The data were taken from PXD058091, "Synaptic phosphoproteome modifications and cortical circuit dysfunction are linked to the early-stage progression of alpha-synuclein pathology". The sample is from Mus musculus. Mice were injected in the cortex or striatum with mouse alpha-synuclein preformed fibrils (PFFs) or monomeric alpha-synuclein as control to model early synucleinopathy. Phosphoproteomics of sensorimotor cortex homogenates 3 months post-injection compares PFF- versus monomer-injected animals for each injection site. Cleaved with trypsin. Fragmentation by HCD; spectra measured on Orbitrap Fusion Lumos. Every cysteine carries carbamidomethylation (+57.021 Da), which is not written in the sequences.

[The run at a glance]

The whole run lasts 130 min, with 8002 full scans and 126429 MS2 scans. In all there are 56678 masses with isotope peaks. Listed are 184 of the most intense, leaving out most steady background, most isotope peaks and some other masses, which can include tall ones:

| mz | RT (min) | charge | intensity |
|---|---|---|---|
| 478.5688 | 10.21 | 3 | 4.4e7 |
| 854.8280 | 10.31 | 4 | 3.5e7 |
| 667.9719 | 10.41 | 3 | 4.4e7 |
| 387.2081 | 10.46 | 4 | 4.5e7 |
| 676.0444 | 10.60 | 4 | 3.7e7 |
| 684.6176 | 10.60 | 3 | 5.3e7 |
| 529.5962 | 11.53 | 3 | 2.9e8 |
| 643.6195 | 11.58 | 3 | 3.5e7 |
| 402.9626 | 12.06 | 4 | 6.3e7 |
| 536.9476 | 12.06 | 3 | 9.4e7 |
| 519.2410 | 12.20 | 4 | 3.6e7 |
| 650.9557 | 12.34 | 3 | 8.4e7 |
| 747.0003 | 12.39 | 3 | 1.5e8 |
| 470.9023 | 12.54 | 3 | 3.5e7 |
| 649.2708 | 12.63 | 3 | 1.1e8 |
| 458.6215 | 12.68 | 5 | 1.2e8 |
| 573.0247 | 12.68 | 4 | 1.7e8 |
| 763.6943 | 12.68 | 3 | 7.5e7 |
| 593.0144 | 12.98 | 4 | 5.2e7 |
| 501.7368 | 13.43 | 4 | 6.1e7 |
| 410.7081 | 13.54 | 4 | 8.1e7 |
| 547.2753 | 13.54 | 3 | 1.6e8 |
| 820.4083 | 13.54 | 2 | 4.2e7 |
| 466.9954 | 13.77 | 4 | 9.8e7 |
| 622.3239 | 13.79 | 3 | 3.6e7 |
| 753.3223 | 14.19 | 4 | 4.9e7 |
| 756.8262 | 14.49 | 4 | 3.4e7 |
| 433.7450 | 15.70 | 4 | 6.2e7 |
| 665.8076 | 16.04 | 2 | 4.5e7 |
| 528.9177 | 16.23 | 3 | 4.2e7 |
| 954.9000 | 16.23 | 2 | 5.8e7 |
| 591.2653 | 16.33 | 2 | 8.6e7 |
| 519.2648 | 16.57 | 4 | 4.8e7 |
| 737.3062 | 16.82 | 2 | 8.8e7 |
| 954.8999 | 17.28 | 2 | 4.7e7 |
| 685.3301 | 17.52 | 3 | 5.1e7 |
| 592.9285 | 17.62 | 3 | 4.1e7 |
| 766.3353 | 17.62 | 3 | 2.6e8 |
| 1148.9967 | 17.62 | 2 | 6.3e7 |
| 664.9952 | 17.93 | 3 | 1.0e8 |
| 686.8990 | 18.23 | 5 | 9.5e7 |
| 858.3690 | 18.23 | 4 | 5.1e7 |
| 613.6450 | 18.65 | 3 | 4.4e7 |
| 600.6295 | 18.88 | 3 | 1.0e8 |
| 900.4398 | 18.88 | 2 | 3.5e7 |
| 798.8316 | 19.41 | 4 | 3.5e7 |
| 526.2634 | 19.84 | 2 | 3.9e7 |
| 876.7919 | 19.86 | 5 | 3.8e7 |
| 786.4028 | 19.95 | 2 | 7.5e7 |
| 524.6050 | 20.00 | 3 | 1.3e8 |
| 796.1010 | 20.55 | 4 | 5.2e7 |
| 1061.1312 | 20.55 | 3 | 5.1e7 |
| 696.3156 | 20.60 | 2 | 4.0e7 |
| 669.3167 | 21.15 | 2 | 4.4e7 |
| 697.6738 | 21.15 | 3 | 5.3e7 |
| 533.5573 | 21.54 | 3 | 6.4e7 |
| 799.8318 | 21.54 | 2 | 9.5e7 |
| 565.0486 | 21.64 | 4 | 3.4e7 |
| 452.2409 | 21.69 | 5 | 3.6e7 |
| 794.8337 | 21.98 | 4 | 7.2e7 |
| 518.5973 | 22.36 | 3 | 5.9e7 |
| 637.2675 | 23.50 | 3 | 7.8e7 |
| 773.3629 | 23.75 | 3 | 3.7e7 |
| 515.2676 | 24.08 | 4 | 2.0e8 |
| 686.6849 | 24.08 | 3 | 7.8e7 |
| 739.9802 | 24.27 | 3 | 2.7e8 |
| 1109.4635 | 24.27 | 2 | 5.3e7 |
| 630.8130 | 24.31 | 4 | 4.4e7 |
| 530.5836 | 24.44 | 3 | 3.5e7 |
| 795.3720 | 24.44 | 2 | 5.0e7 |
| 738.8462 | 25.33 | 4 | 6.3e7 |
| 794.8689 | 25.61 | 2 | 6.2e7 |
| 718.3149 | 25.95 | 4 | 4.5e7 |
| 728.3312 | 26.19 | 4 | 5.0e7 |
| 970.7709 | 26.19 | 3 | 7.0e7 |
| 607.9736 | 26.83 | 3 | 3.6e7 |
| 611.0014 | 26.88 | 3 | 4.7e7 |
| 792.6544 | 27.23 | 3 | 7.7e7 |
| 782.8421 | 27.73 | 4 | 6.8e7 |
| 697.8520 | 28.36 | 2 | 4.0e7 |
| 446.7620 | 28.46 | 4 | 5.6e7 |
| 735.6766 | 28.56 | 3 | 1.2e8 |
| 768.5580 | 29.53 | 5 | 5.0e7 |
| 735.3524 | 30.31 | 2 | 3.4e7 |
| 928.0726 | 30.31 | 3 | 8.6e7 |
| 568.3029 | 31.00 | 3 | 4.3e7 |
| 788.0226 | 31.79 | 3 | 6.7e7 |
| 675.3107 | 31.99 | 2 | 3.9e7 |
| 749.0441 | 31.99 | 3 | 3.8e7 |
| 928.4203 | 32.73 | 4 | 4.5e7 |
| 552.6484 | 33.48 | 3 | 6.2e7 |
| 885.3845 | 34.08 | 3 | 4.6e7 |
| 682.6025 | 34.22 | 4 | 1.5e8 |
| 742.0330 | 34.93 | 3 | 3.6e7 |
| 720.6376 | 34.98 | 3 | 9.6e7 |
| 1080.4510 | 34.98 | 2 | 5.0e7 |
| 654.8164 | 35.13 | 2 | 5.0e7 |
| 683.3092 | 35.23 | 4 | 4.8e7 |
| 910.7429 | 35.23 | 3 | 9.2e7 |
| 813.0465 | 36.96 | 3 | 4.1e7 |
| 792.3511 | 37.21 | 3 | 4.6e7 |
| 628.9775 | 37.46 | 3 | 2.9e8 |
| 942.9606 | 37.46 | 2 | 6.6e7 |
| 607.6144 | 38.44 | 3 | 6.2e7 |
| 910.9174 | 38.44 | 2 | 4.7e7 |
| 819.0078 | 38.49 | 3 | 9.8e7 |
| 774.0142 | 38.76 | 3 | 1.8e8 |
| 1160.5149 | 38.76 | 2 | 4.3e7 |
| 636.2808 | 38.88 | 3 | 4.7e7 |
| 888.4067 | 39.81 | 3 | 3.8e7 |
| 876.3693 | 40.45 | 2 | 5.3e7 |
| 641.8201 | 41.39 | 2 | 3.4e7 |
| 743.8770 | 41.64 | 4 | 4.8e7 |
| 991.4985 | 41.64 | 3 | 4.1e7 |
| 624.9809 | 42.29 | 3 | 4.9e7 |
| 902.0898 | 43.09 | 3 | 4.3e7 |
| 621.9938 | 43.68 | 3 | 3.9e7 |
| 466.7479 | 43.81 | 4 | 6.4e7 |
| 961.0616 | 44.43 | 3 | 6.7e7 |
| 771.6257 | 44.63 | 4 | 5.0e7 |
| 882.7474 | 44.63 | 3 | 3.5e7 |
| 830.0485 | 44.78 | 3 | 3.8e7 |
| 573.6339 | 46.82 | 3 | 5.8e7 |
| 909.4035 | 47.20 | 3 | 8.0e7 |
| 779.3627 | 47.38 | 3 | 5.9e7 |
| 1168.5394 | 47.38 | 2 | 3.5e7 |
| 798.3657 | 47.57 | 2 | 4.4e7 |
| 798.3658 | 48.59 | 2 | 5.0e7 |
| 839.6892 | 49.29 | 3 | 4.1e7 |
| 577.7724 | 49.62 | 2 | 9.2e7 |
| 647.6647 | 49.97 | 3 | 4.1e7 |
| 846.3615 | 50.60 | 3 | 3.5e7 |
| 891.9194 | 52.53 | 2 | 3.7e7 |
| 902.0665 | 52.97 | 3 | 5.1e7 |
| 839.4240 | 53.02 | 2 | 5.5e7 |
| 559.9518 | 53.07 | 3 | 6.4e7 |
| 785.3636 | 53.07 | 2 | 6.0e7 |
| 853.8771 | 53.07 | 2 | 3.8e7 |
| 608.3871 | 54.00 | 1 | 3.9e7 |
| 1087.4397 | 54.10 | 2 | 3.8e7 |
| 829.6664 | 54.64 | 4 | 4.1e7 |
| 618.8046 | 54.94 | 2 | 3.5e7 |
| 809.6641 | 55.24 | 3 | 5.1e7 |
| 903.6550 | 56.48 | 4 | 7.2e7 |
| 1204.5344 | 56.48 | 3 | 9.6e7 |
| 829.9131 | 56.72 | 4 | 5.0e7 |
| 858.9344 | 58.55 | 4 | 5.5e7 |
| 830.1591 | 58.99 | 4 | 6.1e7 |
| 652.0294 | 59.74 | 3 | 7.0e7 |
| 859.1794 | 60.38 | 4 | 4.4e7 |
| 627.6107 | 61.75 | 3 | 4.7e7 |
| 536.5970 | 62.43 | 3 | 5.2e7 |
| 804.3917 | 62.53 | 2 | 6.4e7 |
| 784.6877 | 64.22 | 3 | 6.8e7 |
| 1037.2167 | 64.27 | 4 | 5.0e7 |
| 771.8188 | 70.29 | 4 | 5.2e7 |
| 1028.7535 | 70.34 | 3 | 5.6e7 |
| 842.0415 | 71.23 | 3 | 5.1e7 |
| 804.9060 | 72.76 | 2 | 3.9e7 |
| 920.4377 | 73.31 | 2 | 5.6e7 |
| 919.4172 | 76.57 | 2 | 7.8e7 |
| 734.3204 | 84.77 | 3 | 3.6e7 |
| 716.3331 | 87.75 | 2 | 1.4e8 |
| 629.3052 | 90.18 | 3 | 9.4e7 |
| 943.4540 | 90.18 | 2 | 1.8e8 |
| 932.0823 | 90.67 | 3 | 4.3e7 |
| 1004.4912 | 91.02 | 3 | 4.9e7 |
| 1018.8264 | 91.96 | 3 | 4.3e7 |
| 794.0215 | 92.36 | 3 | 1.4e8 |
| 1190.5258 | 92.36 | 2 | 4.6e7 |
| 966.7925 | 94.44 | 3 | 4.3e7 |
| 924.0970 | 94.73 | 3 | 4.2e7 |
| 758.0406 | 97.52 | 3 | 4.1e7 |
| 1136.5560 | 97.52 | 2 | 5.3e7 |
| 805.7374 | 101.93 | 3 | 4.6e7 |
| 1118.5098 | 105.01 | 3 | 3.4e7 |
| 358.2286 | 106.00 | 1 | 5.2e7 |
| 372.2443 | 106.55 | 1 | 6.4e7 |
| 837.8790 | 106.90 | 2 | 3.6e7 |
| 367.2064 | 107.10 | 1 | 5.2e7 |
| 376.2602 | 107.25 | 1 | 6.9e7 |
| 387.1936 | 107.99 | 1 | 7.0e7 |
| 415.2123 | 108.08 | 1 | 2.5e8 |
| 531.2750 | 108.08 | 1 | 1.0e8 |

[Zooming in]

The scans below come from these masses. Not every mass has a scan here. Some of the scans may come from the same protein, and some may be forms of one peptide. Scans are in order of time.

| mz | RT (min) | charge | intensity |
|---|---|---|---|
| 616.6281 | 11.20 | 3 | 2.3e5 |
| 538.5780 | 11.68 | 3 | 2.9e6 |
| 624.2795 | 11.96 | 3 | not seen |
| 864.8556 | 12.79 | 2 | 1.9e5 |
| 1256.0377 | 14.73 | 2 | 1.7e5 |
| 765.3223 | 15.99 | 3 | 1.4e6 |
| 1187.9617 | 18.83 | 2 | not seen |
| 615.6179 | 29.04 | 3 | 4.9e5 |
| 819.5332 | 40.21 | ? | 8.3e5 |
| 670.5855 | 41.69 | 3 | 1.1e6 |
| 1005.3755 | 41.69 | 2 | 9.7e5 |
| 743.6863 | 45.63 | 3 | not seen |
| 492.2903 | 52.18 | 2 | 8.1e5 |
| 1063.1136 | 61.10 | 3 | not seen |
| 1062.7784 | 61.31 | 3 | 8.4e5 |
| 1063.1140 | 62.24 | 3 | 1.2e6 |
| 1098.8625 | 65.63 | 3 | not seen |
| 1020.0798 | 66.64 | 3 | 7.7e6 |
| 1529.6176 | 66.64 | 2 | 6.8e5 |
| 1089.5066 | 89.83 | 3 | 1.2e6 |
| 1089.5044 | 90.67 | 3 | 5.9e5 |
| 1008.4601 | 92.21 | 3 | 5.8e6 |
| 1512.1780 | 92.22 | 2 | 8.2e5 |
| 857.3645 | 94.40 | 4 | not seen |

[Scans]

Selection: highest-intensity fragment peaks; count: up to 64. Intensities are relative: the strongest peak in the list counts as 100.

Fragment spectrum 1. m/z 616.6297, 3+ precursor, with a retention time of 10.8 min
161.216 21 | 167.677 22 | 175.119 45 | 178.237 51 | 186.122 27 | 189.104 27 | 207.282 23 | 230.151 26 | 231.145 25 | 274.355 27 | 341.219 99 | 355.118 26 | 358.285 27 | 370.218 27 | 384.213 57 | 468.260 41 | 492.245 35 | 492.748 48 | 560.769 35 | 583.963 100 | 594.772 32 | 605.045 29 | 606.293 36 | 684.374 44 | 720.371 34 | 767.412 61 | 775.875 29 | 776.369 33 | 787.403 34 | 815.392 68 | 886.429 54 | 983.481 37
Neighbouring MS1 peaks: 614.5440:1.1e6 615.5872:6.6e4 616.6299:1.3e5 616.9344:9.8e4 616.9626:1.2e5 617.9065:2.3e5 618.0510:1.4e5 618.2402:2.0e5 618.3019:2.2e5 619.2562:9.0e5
Top hit: AKSRS[Phospho]PGTPAGEGSGSPPK
ID confidence: possible
Could also be: AKS[Phospho]RSPGTPAGEGSGSPPK, unlikely; AKSRSPGT[Phospho]PAGEGSGSPPK, unlikely
Source protein: Alpha-adducin (Add1, Q9QYC0)
Fragment assignments for the first candidate:
y3 341.219
b8-H3PO4 2+ 384.213
b10-H3PO4 2+ 468.260
y11 2+ 492.245
prec-H3PO4 3+ 583.963
b8-H3PO4 767.412
y9 815.392
y10 886.429
y11 983.481

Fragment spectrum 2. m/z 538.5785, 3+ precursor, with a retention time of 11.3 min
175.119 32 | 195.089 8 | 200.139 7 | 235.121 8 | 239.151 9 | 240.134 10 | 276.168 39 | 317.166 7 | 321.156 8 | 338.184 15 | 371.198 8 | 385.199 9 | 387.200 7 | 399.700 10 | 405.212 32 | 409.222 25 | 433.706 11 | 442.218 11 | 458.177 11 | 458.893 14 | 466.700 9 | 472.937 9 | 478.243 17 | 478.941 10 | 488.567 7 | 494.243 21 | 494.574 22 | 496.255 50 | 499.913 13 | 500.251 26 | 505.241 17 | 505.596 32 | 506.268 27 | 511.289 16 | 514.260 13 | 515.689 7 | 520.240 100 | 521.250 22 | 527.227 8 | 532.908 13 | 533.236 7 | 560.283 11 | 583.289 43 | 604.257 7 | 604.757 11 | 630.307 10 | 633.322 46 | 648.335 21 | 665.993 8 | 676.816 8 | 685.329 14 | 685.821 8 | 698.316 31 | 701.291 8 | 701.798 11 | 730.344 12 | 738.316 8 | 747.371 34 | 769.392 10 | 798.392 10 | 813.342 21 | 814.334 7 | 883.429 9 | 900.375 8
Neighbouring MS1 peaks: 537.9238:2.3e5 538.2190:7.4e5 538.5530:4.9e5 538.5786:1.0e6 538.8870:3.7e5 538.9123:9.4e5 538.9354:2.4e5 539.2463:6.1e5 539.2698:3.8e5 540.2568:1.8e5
Top hit: KQKGS[Phospho]EENLDETR
ID confidence: confident
Source protein: Alpha-adducin (Add1, Q9QYC0)
Fragment assignments:
y1 175.119
b2-H2O 239.151
b2-NH3 240.134
y2 276.168
y5 2+ 317.166
b7-H3PO4 2+ 385.199
y3-H2O 387.200
y3 405.212
b8-H3PO4 2+ 442.218
y4 520.240
prec-NH3 3+ 532.908
y11-H3PO4 2+ 630.307
y5 633.322
y6-NH3 730.344
b6 738.316
y6 747.371
b7-H3PO4 769.392
b8-H3PO4 883.429

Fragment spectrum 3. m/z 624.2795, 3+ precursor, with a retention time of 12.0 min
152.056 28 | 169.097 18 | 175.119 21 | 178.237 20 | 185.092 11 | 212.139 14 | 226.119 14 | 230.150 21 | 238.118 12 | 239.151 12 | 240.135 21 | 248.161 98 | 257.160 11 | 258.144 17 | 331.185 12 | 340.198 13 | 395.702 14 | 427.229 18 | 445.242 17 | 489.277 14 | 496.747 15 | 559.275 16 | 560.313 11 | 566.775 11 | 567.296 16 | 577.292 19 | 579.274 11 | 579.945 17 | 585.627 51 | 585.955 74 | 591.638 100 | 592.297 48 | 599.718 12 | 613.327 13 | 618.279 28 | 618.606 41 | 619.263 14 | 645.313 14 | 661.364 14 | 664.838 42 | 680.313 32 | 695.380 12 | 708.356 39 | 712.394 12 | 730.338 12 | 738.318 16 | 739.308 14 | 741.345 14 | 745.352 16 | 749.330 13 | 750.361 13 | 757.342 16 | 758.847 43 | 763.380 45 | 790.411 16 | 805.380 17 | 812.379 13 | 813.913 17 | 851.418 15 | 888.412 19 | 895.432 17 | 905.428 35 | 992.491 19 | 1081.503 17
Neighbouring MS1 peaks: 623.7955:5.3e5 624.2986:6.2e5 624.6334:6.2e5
Top hit: QKGS[Phospho]EENLDETREQK
ID confidence: confident
Source protein: Alpha-adducin (Add1, Q9QYC0)
Fragment assignments:
b2-H2O 239.151
b2-NH3 240.135
b2 257.160
y2-NH3 258.144
y5 2+ 331.185
y6 2+ 395.702
y4 560.313
y9 2+ 566.775
prec-H2O 3+ 618.279
prec-NH3 3+ 618.606
y5 661.364
y12-H3PO4 2+ 730.338
y13-H3PO4 2+ 758.847
y6 790.411
y7-NH3 888.412
y7 905.428

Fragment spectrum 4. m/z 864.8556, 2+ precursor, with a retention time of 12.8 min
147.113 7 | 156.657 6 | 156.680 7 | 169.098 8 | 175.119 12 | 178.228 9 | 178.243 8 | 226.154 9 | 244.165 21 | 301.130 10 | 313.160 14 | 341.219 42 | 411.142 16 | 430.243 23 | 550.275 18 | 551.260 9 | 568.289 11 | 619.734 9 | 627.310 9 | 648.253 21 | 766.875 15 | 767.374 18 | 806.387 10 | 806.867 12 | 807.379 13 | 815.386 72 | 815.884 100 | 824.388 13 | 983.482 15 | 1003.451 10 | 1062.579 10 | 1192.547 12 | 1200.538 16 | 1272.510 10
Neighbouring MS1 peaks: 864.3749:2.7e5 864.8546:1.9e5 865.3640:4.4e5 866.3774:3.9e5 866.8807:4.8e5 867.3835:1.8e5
Top hit: SRS[Phospho]PGT[Phospho]PAGEGSGSPPK
ID confidence: likely
Could also be: S[Phospho]RSPGT[Phospho]PAGEGSGSPPK, unlikely
Source protein: Alpha-adducin (Add1, Q9QYC0)
Fragment assignments for the first candidate:
y1 147.113
y2-H2O 226.154
y2 244.165
b3-H3PO4 313.160
y3 341.219
b3 411.142
b6-H3PO4 648.253
y9 815.386
y11 983.482

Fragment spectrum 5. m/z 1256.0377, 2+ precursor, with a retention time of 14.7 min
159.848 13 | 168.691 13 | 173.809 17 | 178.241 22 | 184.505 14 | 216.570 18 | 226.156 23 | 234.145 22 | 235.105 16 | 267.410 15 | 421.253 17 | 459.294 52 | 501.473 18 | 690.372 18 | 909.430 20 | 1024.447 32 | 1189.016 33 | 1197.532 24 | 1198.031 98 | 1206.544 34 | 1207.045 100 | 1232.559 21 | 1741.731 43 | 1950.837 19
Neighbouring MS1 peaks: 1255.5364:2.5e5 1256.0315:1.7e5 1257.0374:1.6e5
Top hit: WLHSGRGDDAS[Phospho]EEGQN[Deamidated]GSSPKSK selected as M+1
ID confidence: possible
Source protein: Alpha-adducin (Add1, Q9QYC0), if the peptide is right
Fragment assignments:
y2 234.145
y4 459.294
y7 690.372
b8 909.430
b9 1024.447
prec-H3PO4 2+ 1206.544
prec-H3PO4 2+ isotope 1207.045

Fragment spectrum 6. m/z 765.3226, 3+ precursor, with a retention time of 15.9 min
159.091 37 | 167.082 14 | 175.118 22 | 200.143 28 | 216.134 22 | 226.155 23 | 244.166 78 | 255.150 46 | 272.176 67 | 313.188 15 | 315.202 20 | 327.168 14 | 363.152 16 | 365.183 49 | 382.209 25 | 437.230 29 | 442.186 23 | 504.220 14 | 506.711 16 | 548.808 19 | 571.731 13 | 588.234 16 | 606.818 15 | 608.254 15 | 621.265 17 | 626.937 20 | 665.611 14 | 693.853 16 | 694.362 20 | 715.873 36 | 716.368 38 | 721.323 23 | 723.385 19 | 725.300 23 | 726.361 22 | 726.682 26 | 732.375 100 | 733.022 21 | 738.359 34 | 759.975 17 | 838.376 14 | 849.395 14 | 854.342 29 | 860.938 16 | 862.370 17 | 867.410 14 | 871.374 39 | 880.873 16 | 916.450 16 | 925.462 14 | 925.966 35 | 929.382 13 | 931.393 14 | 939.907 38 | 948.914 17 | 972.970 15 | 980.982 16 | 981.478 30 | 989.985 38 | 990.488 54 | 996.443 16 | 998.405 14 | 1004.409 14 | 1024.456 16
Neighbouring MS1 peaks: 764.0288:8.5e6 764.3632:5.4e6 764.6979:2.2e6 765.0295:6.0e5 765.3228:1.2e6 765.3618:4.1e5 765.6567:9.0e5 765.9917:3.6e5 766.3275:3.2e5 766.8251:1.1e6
Top hit: WLHSGRGDDASEEGQNGSS[Phospho]PK
ID confidence: probable
Source protein: Alpha-adducin (Add1, Q9QYC0)
Fragment assignments:
imm(W) 159.091
y2-H2O 226.155
y2 244.166
a2 272.176
y3-H3PO4 313.188
b3 437.230
b9-NH3 2+ 504.220
y8 854.342
y19-H3PO4 2+ 948.914
b9 1024.456

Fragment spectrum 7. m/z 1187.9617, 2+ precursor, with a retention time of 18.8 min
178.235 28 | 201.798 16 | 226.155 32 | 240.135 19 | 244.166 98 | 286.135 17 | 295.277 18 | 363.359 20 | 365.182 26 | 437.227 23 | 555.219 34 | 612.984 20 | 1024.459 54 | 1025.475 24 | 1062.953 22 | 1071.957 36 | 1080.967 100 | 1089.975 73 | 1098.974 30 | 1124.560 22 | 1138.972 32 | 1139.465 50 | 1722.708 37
Top hit: WLHSGRGDDAS[Phospho]EEGQNGSS[Phospho]PK selected as M+1
ID confidence: unlikely
Could also be: WLHSGRGDDAS[Phospho]EEGQN[Deamidated]GS[Phospho]SPK, unlikely; WLHSGRGDDASEEGQNGS[Phospho]S[Phospho]PK selected as M+1, unlikely
Source protein: Alpha-adducin (Add1, Q9QYC0), if the peptide is right
Fragment assignments for the first candidate:
y2-H2O 226.155
y2 244.166
b3 437.227
y5 555.219
b9 1024.459

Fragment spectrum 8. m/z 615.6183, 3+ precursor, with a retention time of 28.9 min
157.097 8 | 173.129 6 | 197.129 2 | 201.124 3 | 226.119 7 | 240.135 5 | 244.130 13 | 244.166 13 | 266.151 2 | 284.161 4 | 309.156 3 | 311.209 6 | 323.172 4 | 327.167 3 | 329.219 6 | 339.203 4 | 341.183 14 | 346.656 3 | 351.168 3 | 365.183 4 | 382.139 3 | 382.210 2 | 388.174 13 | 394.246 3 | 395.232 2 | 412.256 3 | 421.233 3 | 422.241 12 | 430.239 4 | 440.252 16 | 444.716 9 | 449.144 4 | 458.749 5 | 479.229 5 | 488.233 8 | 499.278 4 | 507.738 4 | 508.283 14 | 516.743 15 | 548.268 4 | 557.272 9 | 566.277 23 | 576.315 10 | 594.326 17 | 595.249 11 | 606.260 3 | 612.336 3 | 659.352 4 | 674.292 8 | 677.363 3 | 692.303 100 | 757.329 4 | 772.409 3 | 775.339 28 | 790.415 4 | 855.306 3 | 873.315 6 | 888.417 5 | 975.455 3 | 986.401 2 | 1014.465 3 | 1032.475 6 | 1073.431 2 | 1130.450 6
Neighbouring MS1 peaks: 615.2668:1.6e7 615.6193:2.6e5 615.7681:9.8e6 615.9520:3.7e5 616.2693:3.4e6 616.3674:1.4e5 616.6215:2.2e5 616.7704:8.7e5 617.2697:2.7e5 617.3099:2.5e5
Top hit: [Gln->pyro-Glu]-QAIVGSDESSITKQY[Phospho]R
ID confidence: probable
Source protein: Interferon-induced protein 44-like (Ifi44l, Q9BDB7)
Fragment assignments:
y5 2+ 388.174
b4 395.232
y6 2+ 444.716
y7-H2O 2+ 479.229
y7 2+ 488.233
y4 674.292
y5-H2O 757.329
y5 775.339
y6 888.417
y7 975.455

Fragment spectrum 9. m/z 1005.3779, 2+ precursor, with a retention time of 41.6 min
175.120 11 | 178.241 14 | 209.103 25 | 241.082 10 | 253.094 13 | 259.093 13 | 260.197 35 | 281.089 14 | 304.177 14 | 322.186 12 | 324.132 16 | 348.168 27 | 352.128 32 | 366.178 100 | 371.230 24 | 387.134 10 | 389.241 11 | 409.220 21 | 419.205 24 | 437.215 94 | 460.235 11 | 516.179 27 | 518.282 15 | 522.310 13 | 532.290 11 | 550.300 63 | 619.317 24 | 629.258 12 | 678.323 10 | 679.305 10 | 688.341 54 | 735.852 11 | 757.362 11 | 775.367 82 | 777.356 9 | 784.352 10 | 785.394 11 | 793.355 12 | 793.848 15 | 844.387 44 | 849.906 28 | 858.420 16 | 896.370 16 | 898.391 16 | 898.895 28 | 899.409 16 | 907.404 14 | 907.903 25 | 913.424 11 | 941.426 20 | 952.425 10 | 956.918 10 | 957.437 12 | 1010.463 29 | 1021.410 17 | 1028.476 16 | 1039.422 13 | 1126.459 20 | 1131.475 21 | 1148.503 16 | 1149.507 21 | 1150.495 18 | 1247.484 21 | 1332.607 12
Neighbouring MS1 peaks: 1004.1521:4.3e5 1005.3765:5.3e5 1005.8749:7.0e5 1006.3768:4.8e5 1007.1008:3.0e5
Top hit: LDHALS[Phospho]S[Phospho]PSS[Phospho]PCEEIK
ID confidence: probable
Could also be: LDHALS[Phospho]S[Phospho]PS[Phospho]SPCEEIK, unlikely
Source protein: Phytanoyl-CoA hydroxylase-interacting protein-like (Phyhipl, Q8BGT8)
Fragment assignments for the first candidate:
internal-HA 209.103
internal-EE-H2O 241.082
internal-DH 253.094
internal-EE 259.093
y2 260.197
internal-LS[Phospho] 281.089
internal-HAL 322.186
internal-DHA 324.132
b3-H2O 348.168
internal-ALS[Phospho] 352.128
b3 366.178
y3-H2O 371.230
internal-PCE 387.134
y3 389.241
a4 409.220
b4-H2O 419.205
b4 437.215
internal-PCEE 516.179
y4 518.282
b5-H2O 532.290
b5 550.300
b6-H3PO4 619.317
internal-PCEEI 629.258
y6-H2O 757.362
y6 775.367
y7-H3PO4 844.387
y9-H3PO4 1028.476
y9 1126.459

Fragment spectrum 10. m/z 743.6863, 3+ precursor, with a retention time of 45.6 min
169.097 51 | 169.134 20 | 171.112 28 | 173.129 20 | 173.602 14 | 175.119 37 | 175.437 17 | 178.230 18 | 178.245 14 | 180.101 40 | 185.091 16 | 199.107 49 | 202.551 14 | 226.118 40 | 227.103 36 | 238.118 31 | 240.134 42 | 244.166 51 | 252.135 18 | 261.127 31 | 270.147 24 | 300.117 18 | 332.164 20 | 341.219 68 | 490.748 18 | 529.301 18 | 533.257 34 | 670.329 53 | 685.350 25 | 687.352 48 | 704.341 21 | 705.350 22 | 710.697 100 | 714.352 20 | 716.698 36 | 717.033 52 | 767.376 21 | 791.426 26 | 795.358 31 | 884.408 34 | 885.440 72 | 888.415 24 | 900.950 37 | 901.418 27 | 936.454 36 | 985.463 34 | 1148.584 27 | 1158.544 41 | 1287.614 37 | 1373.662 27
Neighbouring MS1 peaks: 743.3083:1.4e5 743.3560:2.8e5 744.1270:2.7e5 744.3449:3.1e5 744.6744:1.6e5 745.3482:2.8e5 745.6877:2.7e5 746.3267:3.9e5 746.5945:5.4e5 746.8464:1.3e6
Top hit: AVLGSTS[Phospho]GPEKLS[Phospho]VY[Phospho]KKPK
ID confidence: unlikely
Could also be: AVLGST[Phospho]SGPEKLS[Phospho]VY[Phospho]KKPK, unlikely
Source protein: Disks large homolog 5 (Dlg5, E9Q9R9), if the peptide is right
Fragment assignments for the first candidate:
b2 171.112
y2 244.166
b4 341.219
b6 529.301
y12 2+ 767.376
y14 2+ 901.418

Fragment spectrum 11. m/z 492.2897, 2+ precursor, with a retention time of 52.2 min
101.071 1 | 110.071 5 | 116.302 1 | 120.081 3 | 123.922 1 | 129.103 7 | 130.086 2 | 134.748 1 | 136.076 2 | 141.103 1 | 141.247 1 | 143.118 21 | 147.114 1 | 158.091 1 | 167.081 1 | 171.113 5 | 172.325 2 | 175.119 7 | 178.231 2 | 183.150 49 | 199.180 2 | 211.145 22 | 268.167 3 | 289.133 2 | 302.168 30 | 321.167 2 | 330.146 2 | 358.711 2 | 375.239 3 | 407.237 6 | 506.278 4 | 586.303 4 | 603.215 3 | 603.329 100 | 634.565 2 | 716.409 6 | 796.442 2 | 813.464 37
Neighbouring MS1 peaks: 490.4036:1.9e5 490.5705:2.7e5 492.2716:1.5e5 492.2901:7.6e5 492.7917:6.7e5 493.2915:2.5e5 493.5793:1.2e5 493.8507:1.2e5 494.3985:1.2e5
Top hit: AVPLPMTVR
ID confidence: confident
Source protein: Phytanoyl-CoA hydroxylase-interacting protein-like (Phyhipl, Q8BGT8) (or a close relative)
Fragment assignments:
a2 143.118
y1-NH3 158.091
b2 171.113
y1 175.119
internal-PL-CO 183.150
internal-PL 211.145
b3 268.167
y5 2+ 302.168
internal-PMT 330.146
y6 2+ 358.711
y3 375.239
y7 2+ 407.237
y4 506.278
y5-NH3 586.303
y5 603.329
y6 716.409
y7-NH3 796.442
y7 813.464

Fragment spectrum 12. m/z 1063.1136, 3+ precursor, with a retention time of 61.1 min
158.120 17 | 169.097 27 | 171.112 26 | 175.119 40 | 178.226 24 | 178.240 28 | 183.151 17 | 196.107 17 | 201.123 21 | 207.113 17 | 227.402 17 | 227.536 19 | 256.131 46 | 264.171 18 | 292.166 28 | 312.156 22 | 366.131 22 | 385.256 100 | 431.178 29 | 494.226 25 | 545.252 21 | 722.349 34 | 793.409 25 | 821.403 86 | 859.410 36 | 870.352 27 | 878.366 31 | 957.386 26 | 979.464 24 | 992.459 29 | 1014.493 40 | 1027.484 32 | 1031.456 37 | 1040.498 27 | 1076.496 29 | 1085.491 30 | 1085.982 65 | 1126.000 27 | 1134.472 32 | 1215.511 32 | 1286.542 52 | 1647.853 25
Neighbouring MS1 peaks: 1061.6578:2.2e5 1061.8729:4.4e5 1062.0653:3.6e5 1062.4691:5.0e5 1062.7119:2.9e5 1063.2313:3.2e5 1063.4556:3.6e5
Top hit: KYSDVEVPASVTGHSFAS[Phospho]DGDSGTCS[Phospho]PLR selected as M+1
ID confidence: possible
Could also be: KYSDVEVPASVTGHS[Phospho]FASDGDSGTCS[Phospho]PLR selected as M+1, unlikely; KYSDVEVPAS[Phospho]VTGHSFASDGDSGTCS[Phospho]PLR selected as M+1, unlikely
Source protein: Alpha-adducin (Add1, Q9QYC0), if the peptide is right
Fragment assignments for the first candidate:
y1 175.119
internal-PAS 256.131
a2 264.171
b2 292.166
internal-YSD 366.131
y3 385.256
internal-SDVE 431.178
b4 494.226
a7 793.409
b7 821.403
y8-H3PO4 859.410
y7 870.352
y8 957.386
y10-H3PO4 1031.456
y22-H3PO4 2+ 1134.472

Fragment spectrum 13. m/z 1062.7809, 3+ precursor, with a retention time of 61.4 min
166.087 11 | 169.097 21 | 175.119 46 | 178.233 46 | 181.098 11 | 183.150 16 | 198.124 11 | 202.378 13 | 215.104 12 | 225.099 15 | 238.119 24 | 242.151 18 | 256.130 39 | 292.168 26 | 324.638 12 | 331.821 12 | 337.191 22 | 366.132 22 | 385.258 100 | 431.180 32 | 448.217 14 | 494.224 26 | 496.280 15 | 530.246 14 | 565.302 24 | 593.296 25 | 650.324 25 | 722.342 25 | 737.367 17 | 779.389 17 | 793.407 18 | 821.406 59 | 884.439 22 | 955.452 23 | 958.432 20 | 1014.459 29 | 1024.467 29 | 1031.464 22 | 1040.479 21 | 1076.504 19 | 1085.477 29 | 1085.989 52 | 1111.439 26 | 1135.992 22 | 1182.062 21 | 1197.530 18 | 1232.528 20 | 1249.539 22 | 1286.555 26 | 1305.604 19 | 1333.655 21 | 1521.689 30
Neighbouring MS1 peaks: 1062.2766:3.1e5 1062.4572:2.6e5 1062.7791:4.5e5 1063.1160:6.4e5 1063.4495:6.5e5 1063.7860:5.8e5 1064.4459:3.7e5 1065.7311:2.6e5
Top hit: KYSDVEVPASVTGHSFAS[Phospho]DGDSGTCS[Phospho]PLR
ID confidence: possible
Could also be: KYSDVEVPASVTGHSFASDGDS[Phospho]GTCS[Phospho]PLR, unlikely; KYSDVEVPASVTGHSFAS[Phospho]DGDS[Phospho]GTCSPLR, unlikely; KYSDVEVPASVTGHSFASDGDSGT[Phospho]CS[Phospho]PLR, unlikely
Source protein: Alpha-adducin (Add1, Q9QYC0), if the peptide is right
Fragment assignments for the first candidate:
y1 175.119
b3-H2O 2+ 181.098
internal-PAS-H2O 238.119
internal-PAS 256.130
b2 292.168
internal-YSD 366.132
y3 385.258
internal-SDVE 431.180
b4 494.224
b10-NH3 2+ 530.246
a5 565.302
b5 593.296
b6 722.342
b15 2+ 779.389
b7 821.406
y10-H3PO4 1031.464
y10-H2O 1111.439
b13 1333.655

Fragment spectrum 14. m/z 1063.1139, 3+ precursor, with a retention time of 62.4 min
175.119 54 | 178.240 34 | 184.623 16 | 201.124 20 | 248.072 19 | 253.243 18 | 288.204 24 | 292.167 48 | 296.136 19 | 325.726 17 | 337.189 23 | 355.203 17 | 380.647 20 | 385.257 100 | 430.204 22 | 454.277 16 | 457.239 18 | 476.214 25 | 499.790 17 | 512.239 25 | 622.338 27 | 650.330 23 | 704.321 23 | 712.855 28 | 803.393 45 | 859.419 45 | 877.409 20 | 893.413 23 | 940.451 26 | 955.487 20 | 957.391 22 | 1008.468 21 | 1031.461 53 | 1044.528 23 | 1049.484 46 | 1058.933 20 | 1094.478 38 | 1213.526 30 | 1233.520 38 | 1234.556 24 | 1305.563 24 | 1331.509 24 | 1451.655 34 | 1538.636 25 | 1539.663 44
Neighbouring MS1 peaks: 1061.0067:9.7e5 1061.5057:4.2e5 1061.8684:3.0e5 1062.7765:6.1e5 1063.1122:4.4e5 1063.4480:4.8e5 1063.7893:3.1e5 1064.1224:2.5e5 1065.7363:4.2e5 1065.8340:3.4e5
Top hit: KYS[Phospho]DVEVPASVTGHSFASDGDSGTCS[Phospho]PLR selected as M+1
ID confidence: probable
Source protein: Alpha-adducin (Add1, Q9QYC0)
Fragment assignments:
y1 175.119
internal-VT 201.124
y2 288.204
b2 292.167
internal-TGH 296.136
y3 385.257
y4-H3PO4 454.277
b4-H3PO4 476.214
b6-H3PO4 704.321
b7-H3PO4 803.393
y8-H3PO4 859.419
y8 957.391
y10-H3PO4 1031.461
y12-H3PO4 1233.520
y12 1331.509

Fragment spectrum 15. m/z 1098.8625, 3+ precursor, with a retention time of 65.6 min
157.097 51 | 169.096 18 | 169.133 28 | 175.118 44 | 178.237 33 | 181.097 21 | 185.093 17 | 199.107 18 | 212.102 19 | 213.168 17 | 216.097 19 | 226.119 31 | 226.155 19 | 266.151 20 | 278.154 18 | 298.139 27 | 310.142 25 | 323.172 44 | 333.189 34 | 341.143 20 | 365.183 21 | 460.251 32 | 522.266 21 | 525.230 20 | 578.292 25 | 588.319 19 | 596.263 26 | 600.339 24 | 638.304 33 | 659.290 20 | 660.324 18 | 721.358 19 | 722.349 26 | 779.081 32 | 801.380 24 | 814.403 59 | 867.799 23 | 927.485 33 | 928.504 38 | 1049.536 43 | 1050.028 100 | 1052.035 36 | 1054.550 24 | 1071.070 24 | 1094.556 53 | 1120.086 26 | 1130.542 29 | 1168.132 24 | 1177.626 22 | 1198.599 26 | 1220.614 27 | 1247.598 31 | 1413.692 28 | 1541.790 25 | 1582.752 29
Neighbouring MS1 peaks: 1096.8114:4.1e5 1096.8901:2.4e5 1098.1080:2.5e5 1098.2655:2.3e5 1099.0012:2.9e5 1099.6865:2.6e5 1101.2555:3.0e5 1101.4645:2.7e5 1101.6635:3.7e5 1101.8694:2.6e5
Top hit: SPPDQSAVPNTPPST[Phospho]PVKLEEDLPQEPTSR selected as M+1
ID confidence: possible
Could also be: SPPDQSAVPNT[Phospho]PPSTPVKLEEDLPQEPTSR selected as M+1, unlikely; SPPDQSAVPNTPPS[Phospho]TPVKLEEDLPQEPTSR selected as M+1, unlikely
Source protein: Alpha-adducin (Add1, Q9QYC0)
Fragment assignments for the first candidate:
a2 157.097
y1 175.118
b2 185.093
internal-PPD 310.142
internal-PDQ 341.143
y4 460.251
b5 525.230
internal-PPDQSA 596.263
y7 814.403
y8 927.485
y22-H2O 2+ 1247.598
y12 1413.692
y13 1541.790

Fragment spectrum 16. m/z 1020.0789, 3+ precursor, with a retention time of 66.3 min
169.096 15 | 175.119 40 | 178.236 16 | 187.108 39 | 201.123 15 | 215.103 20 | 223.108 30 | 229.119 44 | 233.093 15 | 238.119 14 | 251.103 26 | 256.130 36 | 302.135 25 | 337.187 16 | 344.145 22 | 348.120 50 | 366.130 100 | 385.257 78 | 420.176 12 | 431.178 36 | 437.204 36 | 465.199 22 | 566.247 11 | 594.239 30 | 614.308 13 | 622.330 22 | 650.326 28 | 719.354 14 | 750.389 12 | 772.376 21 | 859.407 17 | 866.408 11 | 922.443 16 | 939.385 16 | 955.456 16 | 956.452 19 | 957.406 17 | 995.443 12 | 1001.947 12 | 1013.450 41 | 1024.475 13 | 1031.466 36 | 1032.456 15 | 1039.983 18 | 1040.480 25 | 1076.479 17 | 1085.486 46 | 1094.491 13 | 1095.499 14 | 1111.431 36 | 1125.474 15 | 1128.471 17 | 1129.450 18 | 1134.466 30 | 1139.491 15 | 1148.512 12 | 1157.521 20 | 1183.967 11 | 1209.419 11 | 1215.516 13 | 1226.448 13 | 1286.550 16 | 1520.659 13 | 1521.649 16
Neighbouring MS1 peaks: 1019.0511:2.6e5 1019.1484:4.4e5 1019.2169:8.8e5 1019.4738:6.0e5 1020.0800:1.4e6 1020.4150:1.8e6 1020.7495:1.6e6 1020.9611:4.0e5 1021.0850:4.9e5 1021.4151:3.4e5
Top hit: YSDVEVPASVTGHSFASDGDS[Phospho]GTCS[Phospho]PLR
ID confidence: possible
Could also be: YSDVEVPASVTGHSFAS[Phospho]DGDSGTCS[Phospho]PLR, unlikely
Source protein: Alpha-adducin (Add1, Q9QYC0), if the peptide is right
Fragment assignments for the first candidate:
y1 175.119
a2 223.108
b2-H2O 233.093
internal-PAS-H2O 238.119
b2 251.103
internal-PAS 256.130
internal-SDV 302.135
internal-DVE 344.145
b3-H2O 348.120
b3 366.130
y3 385.257
internal-SDVE 431.178
a4 437.204
b4 465.199
a5 566.247
b5 594.239
y5-H3PO4 614.308
y7-H3PO4 772.376
y8-H3PO4 939.385
y10-H3PO4 1111.431
y22-H3PO4 2+ 1134.466
y11-H3PO4 1226.448

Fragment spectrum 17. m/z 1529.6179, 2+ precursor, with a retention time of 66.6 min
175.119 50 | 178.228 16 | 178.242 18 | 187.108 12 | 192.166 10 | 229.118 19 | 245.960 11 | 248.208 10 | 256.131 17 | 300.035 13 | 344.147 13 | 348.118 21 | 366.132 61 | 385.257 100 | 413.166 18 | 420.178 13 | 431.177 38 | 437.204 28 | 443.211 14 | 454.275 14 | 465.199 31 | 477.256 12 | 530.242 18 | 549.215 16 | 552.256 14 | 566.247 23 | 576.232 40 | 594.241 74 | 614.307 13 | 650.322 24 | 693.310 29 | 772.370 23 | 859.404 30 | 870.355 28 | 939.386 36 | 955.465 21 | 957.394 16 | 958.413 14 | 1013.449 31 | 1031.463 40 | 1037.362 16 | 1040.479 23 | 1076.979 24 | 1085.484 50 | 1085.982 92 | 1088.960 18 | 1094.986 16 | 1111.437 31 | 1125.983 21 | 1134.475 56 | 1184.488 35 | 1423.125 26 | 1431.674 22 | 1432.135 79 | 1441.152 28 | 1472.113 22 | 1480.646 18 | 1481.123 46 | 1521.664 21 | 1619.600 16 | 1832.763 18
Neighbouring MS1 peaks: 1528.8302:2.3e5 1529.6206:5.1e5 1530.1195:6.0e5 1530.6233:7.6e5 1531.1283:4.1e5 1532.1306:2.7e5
Top hit: YSDVEVPASVTGHS[Phospho]FASDGDSGTCS[Phospho]PLR
ID confidence: possible
Could also be: YSDVEVPASVTGHSFAS[Phospho]DGDSGTCS[Phospho]PLR, unlikely; YSDVEVPAS[Phospho]VTGHSFASDGDSGTCS[Phospho]PLR, unlikely
Source protein: Alpha-adducin (Add1, Q9QYC0), if the peptide is right
Fragment assignments for the first candidate:
y1 175.119
internal-SV 187.108
internal-VE 229.118
internal-PAS 256.131
internal-DVE 344.147
b3-H2O 348.118
b3 366.132
y3 385.257
internal-SDVE 431.177
a4 437.204
internal-DVEV 443.211
y4-H3PO4 454.275
b4 465.199
y4 552.256
a5 566.247
b5-H2O 576.232
b5 594.241
y5-H3PO4 614.307
b6 693.310
y8-H3PO4 859.404
y7 870.355
y8 957.394
y10-H3PO4 1031.463
y22-H3PO4 2+ 1134.475

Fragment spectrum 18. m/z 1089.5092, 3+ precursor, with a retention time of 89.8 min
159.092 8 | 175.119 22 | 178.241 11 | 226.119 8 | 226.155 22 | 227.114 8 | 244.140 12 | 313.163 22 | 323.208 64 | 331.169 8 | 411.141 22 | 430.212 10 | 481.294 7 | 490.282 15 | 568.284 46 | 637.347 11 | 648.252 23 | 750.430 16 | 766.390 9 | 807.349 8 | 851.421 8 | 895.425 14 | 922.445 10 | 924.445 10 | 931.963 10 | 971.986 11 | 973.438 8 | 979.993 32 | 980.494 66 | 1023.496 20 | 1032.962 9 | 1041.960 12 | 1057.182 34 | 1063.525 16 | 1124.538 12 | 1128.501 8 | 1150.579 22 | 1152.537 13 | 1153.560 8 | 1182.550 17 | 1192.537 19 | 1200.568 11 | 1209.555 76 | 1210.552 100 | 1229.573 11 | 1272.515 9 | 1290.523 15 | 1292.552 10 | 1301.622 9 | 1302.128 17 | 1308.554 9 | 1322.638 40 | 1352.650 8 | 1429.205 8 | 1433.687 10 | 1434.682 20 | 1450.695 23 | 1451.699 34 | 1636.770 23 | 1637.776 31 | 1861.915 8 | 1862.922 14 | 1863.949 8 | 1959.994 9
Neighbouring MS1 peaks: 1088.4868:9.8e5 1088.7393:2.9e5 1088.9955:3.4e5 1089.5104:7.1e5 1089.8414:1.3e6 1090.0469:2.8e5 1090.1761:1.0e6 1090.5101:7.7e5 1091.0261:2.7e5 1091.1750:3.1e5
Top hit: SRS[Phospho]PGTPAGEGSGSPPKWQIGEQEFEALMR
ID confidence: likely
Could also be: SRSPGT[Phospho]PAGEGSGSPPKWQIGEQEFEALMR, unlikely
Source protein: Alpha-adducin (Add1, Q9QYC0)
Fragment assignments for the first candidate:
imm(W) 159.092
y1 175.119
internal-PAG 226.119
internal-PK 226.155
b2-NH3 227.114
b2 244.140
b3-H3PO4 313.163
internal-PPK 323.208
b3 411.141
y4 490.282
b6-H3PO4 568.284
internal-PPKWQ 637.347
b6-H2O 648.252
internal-PPKWQI 750.430
y6 766.390
b17-NH3 2+ 807.349
y7 895.425
b10-H3PO4 922.445
y16 2+ 979.993
b20-H3PO4 2+ 980.494
y8 1023.496
y9 1152.537
y10-NH3 1192.537
y10 1209.555
b14-H3PO4 1210.552
b14-H2O 1290.523
y11 1322.638
y12-NH3 1433.687
y12 1450.695
y12 isotope 1451.699
y13 1636.770
y13 isotope 1637.776
y15 1861.915
y15 isotope 1862.922

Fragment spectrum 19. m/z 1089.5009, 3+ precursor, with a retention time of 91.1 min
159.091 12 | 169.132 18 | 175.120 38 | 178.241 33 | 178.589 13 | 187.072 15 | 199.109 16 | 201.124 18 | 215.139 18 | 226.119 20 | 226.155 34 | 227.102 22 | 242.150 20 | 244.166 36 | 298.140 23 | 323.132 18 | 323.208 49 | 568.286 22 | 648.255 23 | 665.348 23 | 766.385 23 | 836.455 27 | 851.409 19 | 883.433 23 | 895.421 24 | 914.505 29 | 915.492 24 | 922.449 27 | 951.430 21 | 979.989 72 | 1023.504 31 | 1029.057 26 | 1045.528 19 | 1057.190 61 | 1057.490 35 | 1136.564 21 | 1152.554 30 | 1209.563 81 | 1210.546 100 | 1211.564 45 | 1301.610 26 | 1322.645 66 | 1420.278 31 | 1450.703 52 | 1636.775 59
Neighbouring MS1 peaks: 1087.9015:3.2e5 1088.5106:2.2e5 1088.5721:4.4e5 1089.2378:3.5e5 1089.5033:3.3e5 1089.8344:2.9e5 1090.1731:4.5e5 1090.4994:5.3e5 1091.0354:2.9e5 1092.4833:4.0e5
Top hit: SRS[Phospho]PGTPAGEGSGSPPKWQIGEQEFEALMR
ID confidence: possible
Could also be: S[Phospho]RSPGTPAGEGSGSPPKWQIGEQEFEALMR, unlikely; SRSPGT[Phospho]PAGEGSGSPPKWQIGEQEFEALMR, unlikely
Source protein: Alpha-adducin (Add1, Q9QYC0)
Fragment assignments for the first candidate:
imm(W) 159.091
y1 175.120
internal-GE 187.072
internal-TP 199.109
internal-PAG 226.119
internal-PK 226.155
internal-QI 242.150
internal-PPK 323.208
b6-H3PO4 568.286
b6-H2O 648.255
b7-H3PO4 665.348
y6 766.385
y7 895.421
b10-H3PO4 922.449
y16 2+ 979.989
y8 1023.504
y9 1152.554
y10 1209.563
b14-H3PO4 1210.546
y11 1322.645
y12 1450.703
y13 1636.775

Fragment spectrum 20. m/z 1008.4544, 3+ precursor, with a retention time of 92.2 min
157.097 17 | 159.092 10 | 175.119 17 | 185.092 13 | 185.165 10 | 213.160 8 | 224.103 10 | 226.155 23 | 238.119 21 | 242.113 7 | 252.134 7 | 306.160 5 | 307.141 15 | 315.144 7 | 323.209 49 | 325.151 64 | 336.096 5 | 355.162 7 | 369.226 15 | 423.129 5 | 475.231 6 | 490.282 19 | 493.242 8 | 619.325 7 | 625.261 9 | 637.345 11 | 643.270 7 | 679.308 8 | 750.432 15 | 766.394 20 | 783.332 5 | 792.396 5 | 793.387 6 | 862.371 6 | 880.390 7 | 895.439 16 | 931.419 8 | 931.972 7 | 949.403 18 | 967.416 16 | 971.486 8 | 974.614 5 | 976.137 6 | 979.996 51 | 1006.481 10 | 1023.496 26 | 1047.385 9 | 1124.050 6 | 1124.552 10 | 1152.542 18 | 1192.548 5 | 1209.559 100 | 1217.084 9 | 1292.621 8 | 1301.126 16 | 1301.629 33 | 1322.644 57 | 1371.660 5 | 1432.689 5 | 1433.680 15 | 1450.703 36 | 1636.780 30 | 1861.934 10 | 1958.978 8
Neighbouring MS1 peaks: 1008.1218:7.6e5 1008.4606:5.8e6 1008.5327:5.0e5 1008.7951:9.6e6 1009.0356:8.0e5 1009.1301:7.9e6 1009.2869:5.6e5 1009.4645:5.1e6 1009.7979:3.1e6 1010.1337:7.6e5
Top hit: SPGT[Phospho]PAGEGSGSPPKWQIGEQEFEALMR
ID confidence: probable
Source protein: Alpha-adducin (Add1, Q9QYC0)
Fragment assignments:
a2 157.097
imm(W) 159.092
y1 175.119
b2 185.092
b3-H2O 224.103
internal-PK 226.155
b3 242.113
y2 306.160
internal-WQ 315.144
internal-PPK 323.209
b4-H3PO4 325.151
internal-PGT[Phospho] 336.096
internal-PAGE 355.162
b4 423.129
y4 490.282
b6-H3PO4 493.242
y5 619.325
internal-PPKWQ 637.345
b8-H3PO4 679.308
internal-PPKWQI 750.432
y6 766.394
b11-H3PO4 880.390
y7 895.439
b12-H3PO4 967.416
y16-NH3 2+ 971.486
y16 2+ 979.996
y8 1023.496
b12-H2O 1047.385
y20 2+ 1124.050
y20 2+ isotope 1124.552
y9 1152.542
y10 1209.559
y22 2+ 1217.084
y24-NH3 2+ 1292.621
y24 2+ 1301.126
y24 2+ isotope 1301.629
y11 1322.644
y12-H2O 1432.689
y12-NH3 1433.680
y12 1450.703
y13 1636.780
y15 1861.934
y16 1958.978

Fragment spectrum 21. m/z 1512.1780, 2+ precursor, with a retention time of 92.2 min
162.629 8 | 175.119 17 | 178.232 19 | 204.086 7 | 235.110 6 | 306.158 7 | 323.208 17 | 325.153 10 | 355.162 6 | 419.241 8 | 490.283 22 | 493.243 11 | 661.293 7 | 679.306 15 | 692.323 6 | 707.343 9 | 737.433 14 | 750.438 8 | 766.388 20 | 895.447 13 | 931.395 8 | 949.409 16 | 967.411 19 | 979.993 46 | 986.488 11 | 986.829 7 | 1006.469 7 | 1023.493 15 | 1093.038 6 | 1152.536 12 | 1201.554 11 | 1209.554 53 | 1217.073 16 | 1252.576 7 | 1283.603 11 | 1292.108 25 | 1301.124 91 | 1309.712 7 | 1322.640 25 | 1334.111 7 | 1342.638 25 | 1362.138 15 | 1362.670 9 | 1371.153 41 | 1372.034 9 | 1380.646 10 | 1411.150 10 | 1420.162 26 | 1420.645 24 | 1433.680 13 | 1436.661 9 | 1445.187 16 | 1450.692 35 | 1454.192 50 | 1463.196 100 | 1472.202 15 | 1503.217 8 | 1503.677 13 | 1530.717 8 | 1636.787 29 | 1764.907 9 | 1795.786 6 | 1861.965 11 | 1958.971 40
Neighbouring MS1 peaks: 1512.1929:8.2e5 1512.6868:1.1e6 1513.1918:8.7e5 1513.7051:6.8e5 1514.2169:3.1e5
Same neutral mass as scan 20, in a different charge state and at about the same time. The peaks in common include that scan's y10, y11, y12, y13, y16, y16 2+, y22 2+ and y24 2+.
Top hit: SPGT[Phospho]PAGEGSGSPPKWQIGEQEFEALMR
ID confidence: likely
Could also be: S[Phospho]PGTPAGEGSGSPPKWQIGEQEFEALMR, unlikely
Source protein: Alpha-adducin (Add1, Q9QYC0)
Fragment assignments for the first candidate:
y1 175.119
y2 306.158
internal-PPK 323.208
b4-H3PO4 325.153
internal-PAGE 355.162
y3 419.241
y4 490.283
b6-H3PO4 493.243
b8-H3PO4 679.306
y6 766.388
y7 895.447
b12-H3PO4 967.411
y16 2+ 979.993
y8-NH3 1006.469
y8 1023.493
y9 1152.536
y10 1209.554
y22 2+ 1217.073
y23 2+ 1252.576
y24-H2O 2+ 1292.108
y24 2+ 1301.124
y11 1322.640
y25-H3PO4 2+ 1342.638
y26-H3PO4 2+ 1371.153
y26-H2O 2+ 1411.150
y26 2+ 1420.162
y12-NH3 1433.680
y12 1450.692
prec-H3PO4 2+ 1463.196
prec-NH3 2+ 1503.677
y13 1636.787
y14 1764.907
y16 1958.971

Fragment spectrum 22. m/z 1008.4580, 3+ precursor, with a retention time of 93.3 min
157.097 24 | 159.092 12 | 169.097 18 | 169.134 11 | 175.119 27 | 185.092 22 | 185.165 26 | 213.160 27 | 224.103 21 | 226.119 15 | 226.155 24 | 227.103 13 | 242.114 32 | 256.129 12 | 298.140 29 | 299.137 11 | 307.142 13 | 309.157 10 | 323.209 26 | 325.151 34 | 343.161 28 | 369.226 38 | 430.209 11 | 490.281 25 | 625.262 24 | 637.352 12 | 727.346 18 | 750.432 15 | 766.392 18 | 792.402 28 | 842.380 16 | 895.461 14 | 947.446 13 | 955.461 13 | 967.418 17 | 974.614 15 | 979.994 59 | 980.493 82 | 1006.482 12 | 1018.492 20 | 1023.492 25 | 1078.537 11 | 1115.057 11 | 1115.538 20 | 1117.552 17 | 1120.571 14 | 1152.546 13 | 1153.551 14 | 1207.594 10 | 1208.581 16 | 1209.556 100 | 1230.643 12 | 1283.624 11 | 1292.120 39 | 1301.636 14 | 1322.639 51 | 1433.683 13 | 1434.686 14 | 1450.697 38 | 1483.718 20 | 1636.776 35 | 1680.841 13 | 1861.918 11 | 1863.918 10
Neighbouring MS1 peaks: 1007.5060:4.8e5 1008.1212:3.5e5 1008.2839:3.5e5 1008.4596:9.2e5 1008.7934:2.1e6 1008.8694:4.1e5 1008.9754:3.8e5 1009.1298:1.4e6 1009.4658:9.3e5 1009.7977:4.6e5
The same precursor as scan 20. A modification may sit on another residue here, which would move the fragments between the two sites. Recurring here: that scan's y8, y9, y10, y11, y12, y13, y15 and y16 2+.
Top hit: SPGTPAGEGSGS[Phospho]PPKWQIGEQEFEALMR
ID confidence: possible
Could also be: SPGTPAGEGS[Phospho]GSPPKWQIGEQEFEALMR, possible
Source protein: Alpha-adducin (Add1, Q9QYC0)
Fragment assignments for the first candidate:
a2 157.097
imm(W) 159.092
internal-PA 169.097
y1 175.119
b2 185.092
b3-H2O 224.103
internal-PAG 226.119
internal-PK 226.155
b3 242.114
internal-PGT 256.129
internal-PPK 323.209
b4-H2O 325.151
b4 343.161
y4 490.281
internal-PPKWQI 750.432
y6 766.392
b12-H3PO4 967.418
y16 2+ 979.994
y16 2+ isotope 980.493
y8 1023.492
y9 1152.546
y9 isotope 1153.551
y10 1209.556
y24-H3PO4 2+ 1292.120
y11 1322.639
y12-NH3 1433.683
y12-NH3 isotope 1434.686
y12 1450.697
y13 1636.776
y15 1861.918

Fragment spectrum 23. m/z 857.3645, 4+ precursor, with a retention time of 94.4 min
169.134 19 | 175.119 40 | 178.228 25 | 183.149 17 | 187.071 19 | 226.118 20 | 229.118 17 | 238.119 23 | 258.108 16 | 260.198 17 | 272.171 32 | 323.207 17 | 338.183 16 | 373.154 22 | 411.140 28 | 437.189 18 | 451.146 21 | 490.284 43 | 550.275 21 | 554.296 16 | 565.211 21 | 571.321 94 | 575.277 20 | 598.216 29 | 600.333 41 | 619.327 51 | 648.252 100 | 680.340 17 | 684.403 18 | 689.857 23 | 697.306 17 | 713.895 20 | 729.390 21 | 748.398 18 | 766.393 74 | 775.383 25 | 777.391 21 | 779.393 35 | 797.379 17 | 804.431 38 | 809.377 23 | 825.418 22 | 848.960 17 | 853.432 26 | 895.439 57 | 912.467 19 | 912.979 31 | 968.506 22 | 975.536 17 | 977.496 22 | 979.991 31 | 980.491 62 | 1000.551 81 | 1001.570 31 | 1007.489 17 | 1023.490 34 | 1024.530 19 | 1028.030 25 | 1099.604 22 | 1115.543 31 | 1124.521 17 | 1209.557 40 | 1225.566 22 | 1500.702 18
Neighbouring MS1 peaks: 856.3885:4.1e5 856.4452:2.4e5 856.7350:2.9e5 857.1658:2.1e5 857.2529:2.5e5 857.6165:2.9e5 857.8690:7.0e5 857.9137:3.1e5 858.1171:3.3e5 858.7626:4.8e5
Top hit: SRS[Phospho]PGT[Phospho]PAGEGSGS[Phospho]PPKWQIGEQEFEALMR
ID confidence: possible
Could also be: S[Phospho]RSPGT[Phospho]PAGEGSGS[Phospho]PPKWQIGEQEFEALMR, unlikely; SRS[Phospho]PGT[Phospho]PAGEGS[Phospho]GSPPKWQIGEQEFEALMR, unlikely
Source protein: Alpha-adducin (Add1, Q9QYC0), if the peptide is right
Fragment assignments for the first candidate:
y1 175.119
internal-PAG 226.118
internal-AGE 258.108
internal-PPK 323.207
b7-H3PO4 2+ 373.154
b3 411.140
b9-H3PO4 2+ 437.189
y4 490.284
b5 565.211
y5 619.327
b6-H3PO4 648.252
y6 766.393
y7 895.439
y16 2+ 979.991
y16 2+ isotope 980.491
y8 1023.490
y10 1209.557

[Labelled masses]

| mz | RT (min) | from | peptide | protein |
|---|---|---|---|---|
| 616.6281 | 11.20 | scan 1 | AKSRS[Phospho]PGTPAGEGSGSPPK (site uncertain) | Add1 |
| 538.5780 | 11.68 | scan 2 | KQKGS[Phospho]EENLDETR | Add1 |
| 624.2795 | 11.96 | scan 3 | QKGS[Phospho]EENLDETREQK | Add1 |
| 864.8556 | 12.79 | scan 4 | SRS[Phospho]PGT[Phospho]PAGEGSGSPPK (site uncertain) | Add1 |
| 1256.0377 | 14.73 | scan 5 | WLHSGRGDDAS[Phospho]EEGQN[Deamidated]GSSPKSK selected as M+1 (uncertain) | Add1, if the peptide is right |
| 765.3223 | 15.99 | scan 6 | WLHSGRGDDASEEGQNGSS[Phospho]PK | Add1 |
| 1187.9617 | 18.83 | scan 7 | WLHSGRGDDAS[Phospho]EEGQNGSS[Phospho]PK selected as M+1 (only a guess) | Add1, if the peptide is right |
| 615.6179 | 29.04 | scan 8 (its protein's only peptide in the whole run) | [Gln->pyro-Glu]-QAIVGSDESSITKQY[Phospho]R | Ifi44l (rests on one peptide) |
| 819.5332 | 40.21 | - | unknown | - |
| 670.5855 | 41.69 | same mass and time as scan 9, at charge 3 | LDHALS[Phospho]S[Phospho]PSS[Phospho]PCEEIK (site uncertain) | Phyhipl |
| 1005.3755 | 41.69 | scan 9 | LDHALS[Phospho]S[Phospho]PSS[Phospho]PCEEIK (site uncertain) | Phyhipl |
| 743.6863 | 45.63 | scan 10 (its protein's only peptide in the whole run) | AVLGSTS[Phospho]GPEKLS[Phospho]VY[Phospho]KKPK (only a guess) | Dlg5, if the peptide is right (rests on one peptide) |
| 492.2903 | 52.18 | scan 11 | AVPLPMTVR | Phyhipl (or a close relative) |
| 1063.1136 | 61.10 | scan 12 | KYSDVEVPASVTGHSFAS[Phospho]DGDSGTCS[Phospho]PLR selected as M+1 (only a guess) | Add1, if the peptide is right |
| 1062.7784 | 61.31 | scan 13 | KYSDVEVPASVTGHSFAS[Phospho]DGDSGTCS[Phospho]PLR (only a guess) | Add1, if the peptide is right |
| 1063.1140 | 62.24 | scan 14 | KYS[Phospho]DVEVPASVTGHSFASDGDSGTCS[Phospho]PLR selected as M+1 | Add1 |
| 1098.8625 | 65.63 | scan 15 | SPPDQSAVPNTPPST[Phospho]PVKLEEDLPQEPTSR selected as M+1 (site uncertain) | Add1 |
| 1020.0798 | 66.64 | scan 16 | YSDVEVPASVTGHSFASDGDS[Phospho]GTCS[Phospho]PLR (uncertain) | Add1, if the peptide is right |
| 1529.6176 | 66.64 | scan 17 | YSDVEVPASVTGHS[Phospho]FASDGDSGTCS[Phospho]PLR (uncertain) | Add1, if the peptide is right |
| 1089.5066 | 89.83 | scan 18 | SRS[Phospho]PGTPAGEGSGSPPKWQIGEQEFEALMR (site uncertain) | Add1 |
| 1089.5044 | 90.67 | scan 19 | SRS[Phospho]PGTPAGEGSGSPPKWQIGEQEFEALMR (site uncertain) | Add1 |
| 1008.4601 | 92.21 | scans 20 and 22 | SPGT[Phospho]PAGEGSGSPPKWQIGEQEFEALMR | Add1 |
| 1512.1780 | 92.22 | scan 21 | SPGT[Phospho]PAGEGSGSPPKWQIGEQEFEALMR (site uncertain) | Add1 |
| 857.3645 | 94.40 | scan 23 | SRS[Phospho]PGT[Phospho]PAGEGSGS[Phospho]PPKWQIGEQEFEALMR (only a guess) | Add1, if the peptide is right |

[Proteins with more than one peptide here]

- Scans 1, 2, 3, 4, 6, 14, 15, 18, 19, 20, 21 and 22: 9 peptides of Alpha-adducin (Add1, Q9QYC0). These scans cover residues 351-382, 406-434, 447-467, 582-597 and 600-629 of its 735 residues. Scans 5, 7, 12, 13, 16, 17 and 23 may belong here too.
- Scans 9 and 11: 2 peptides of Phytanoyl-CoA hydroxylase-interacting protein-like (Phyhipl, Q8BGT8). These scans cover residues 6-21 and 110-118 of its 375 residues. 1 of the peptides could also come from a close relative.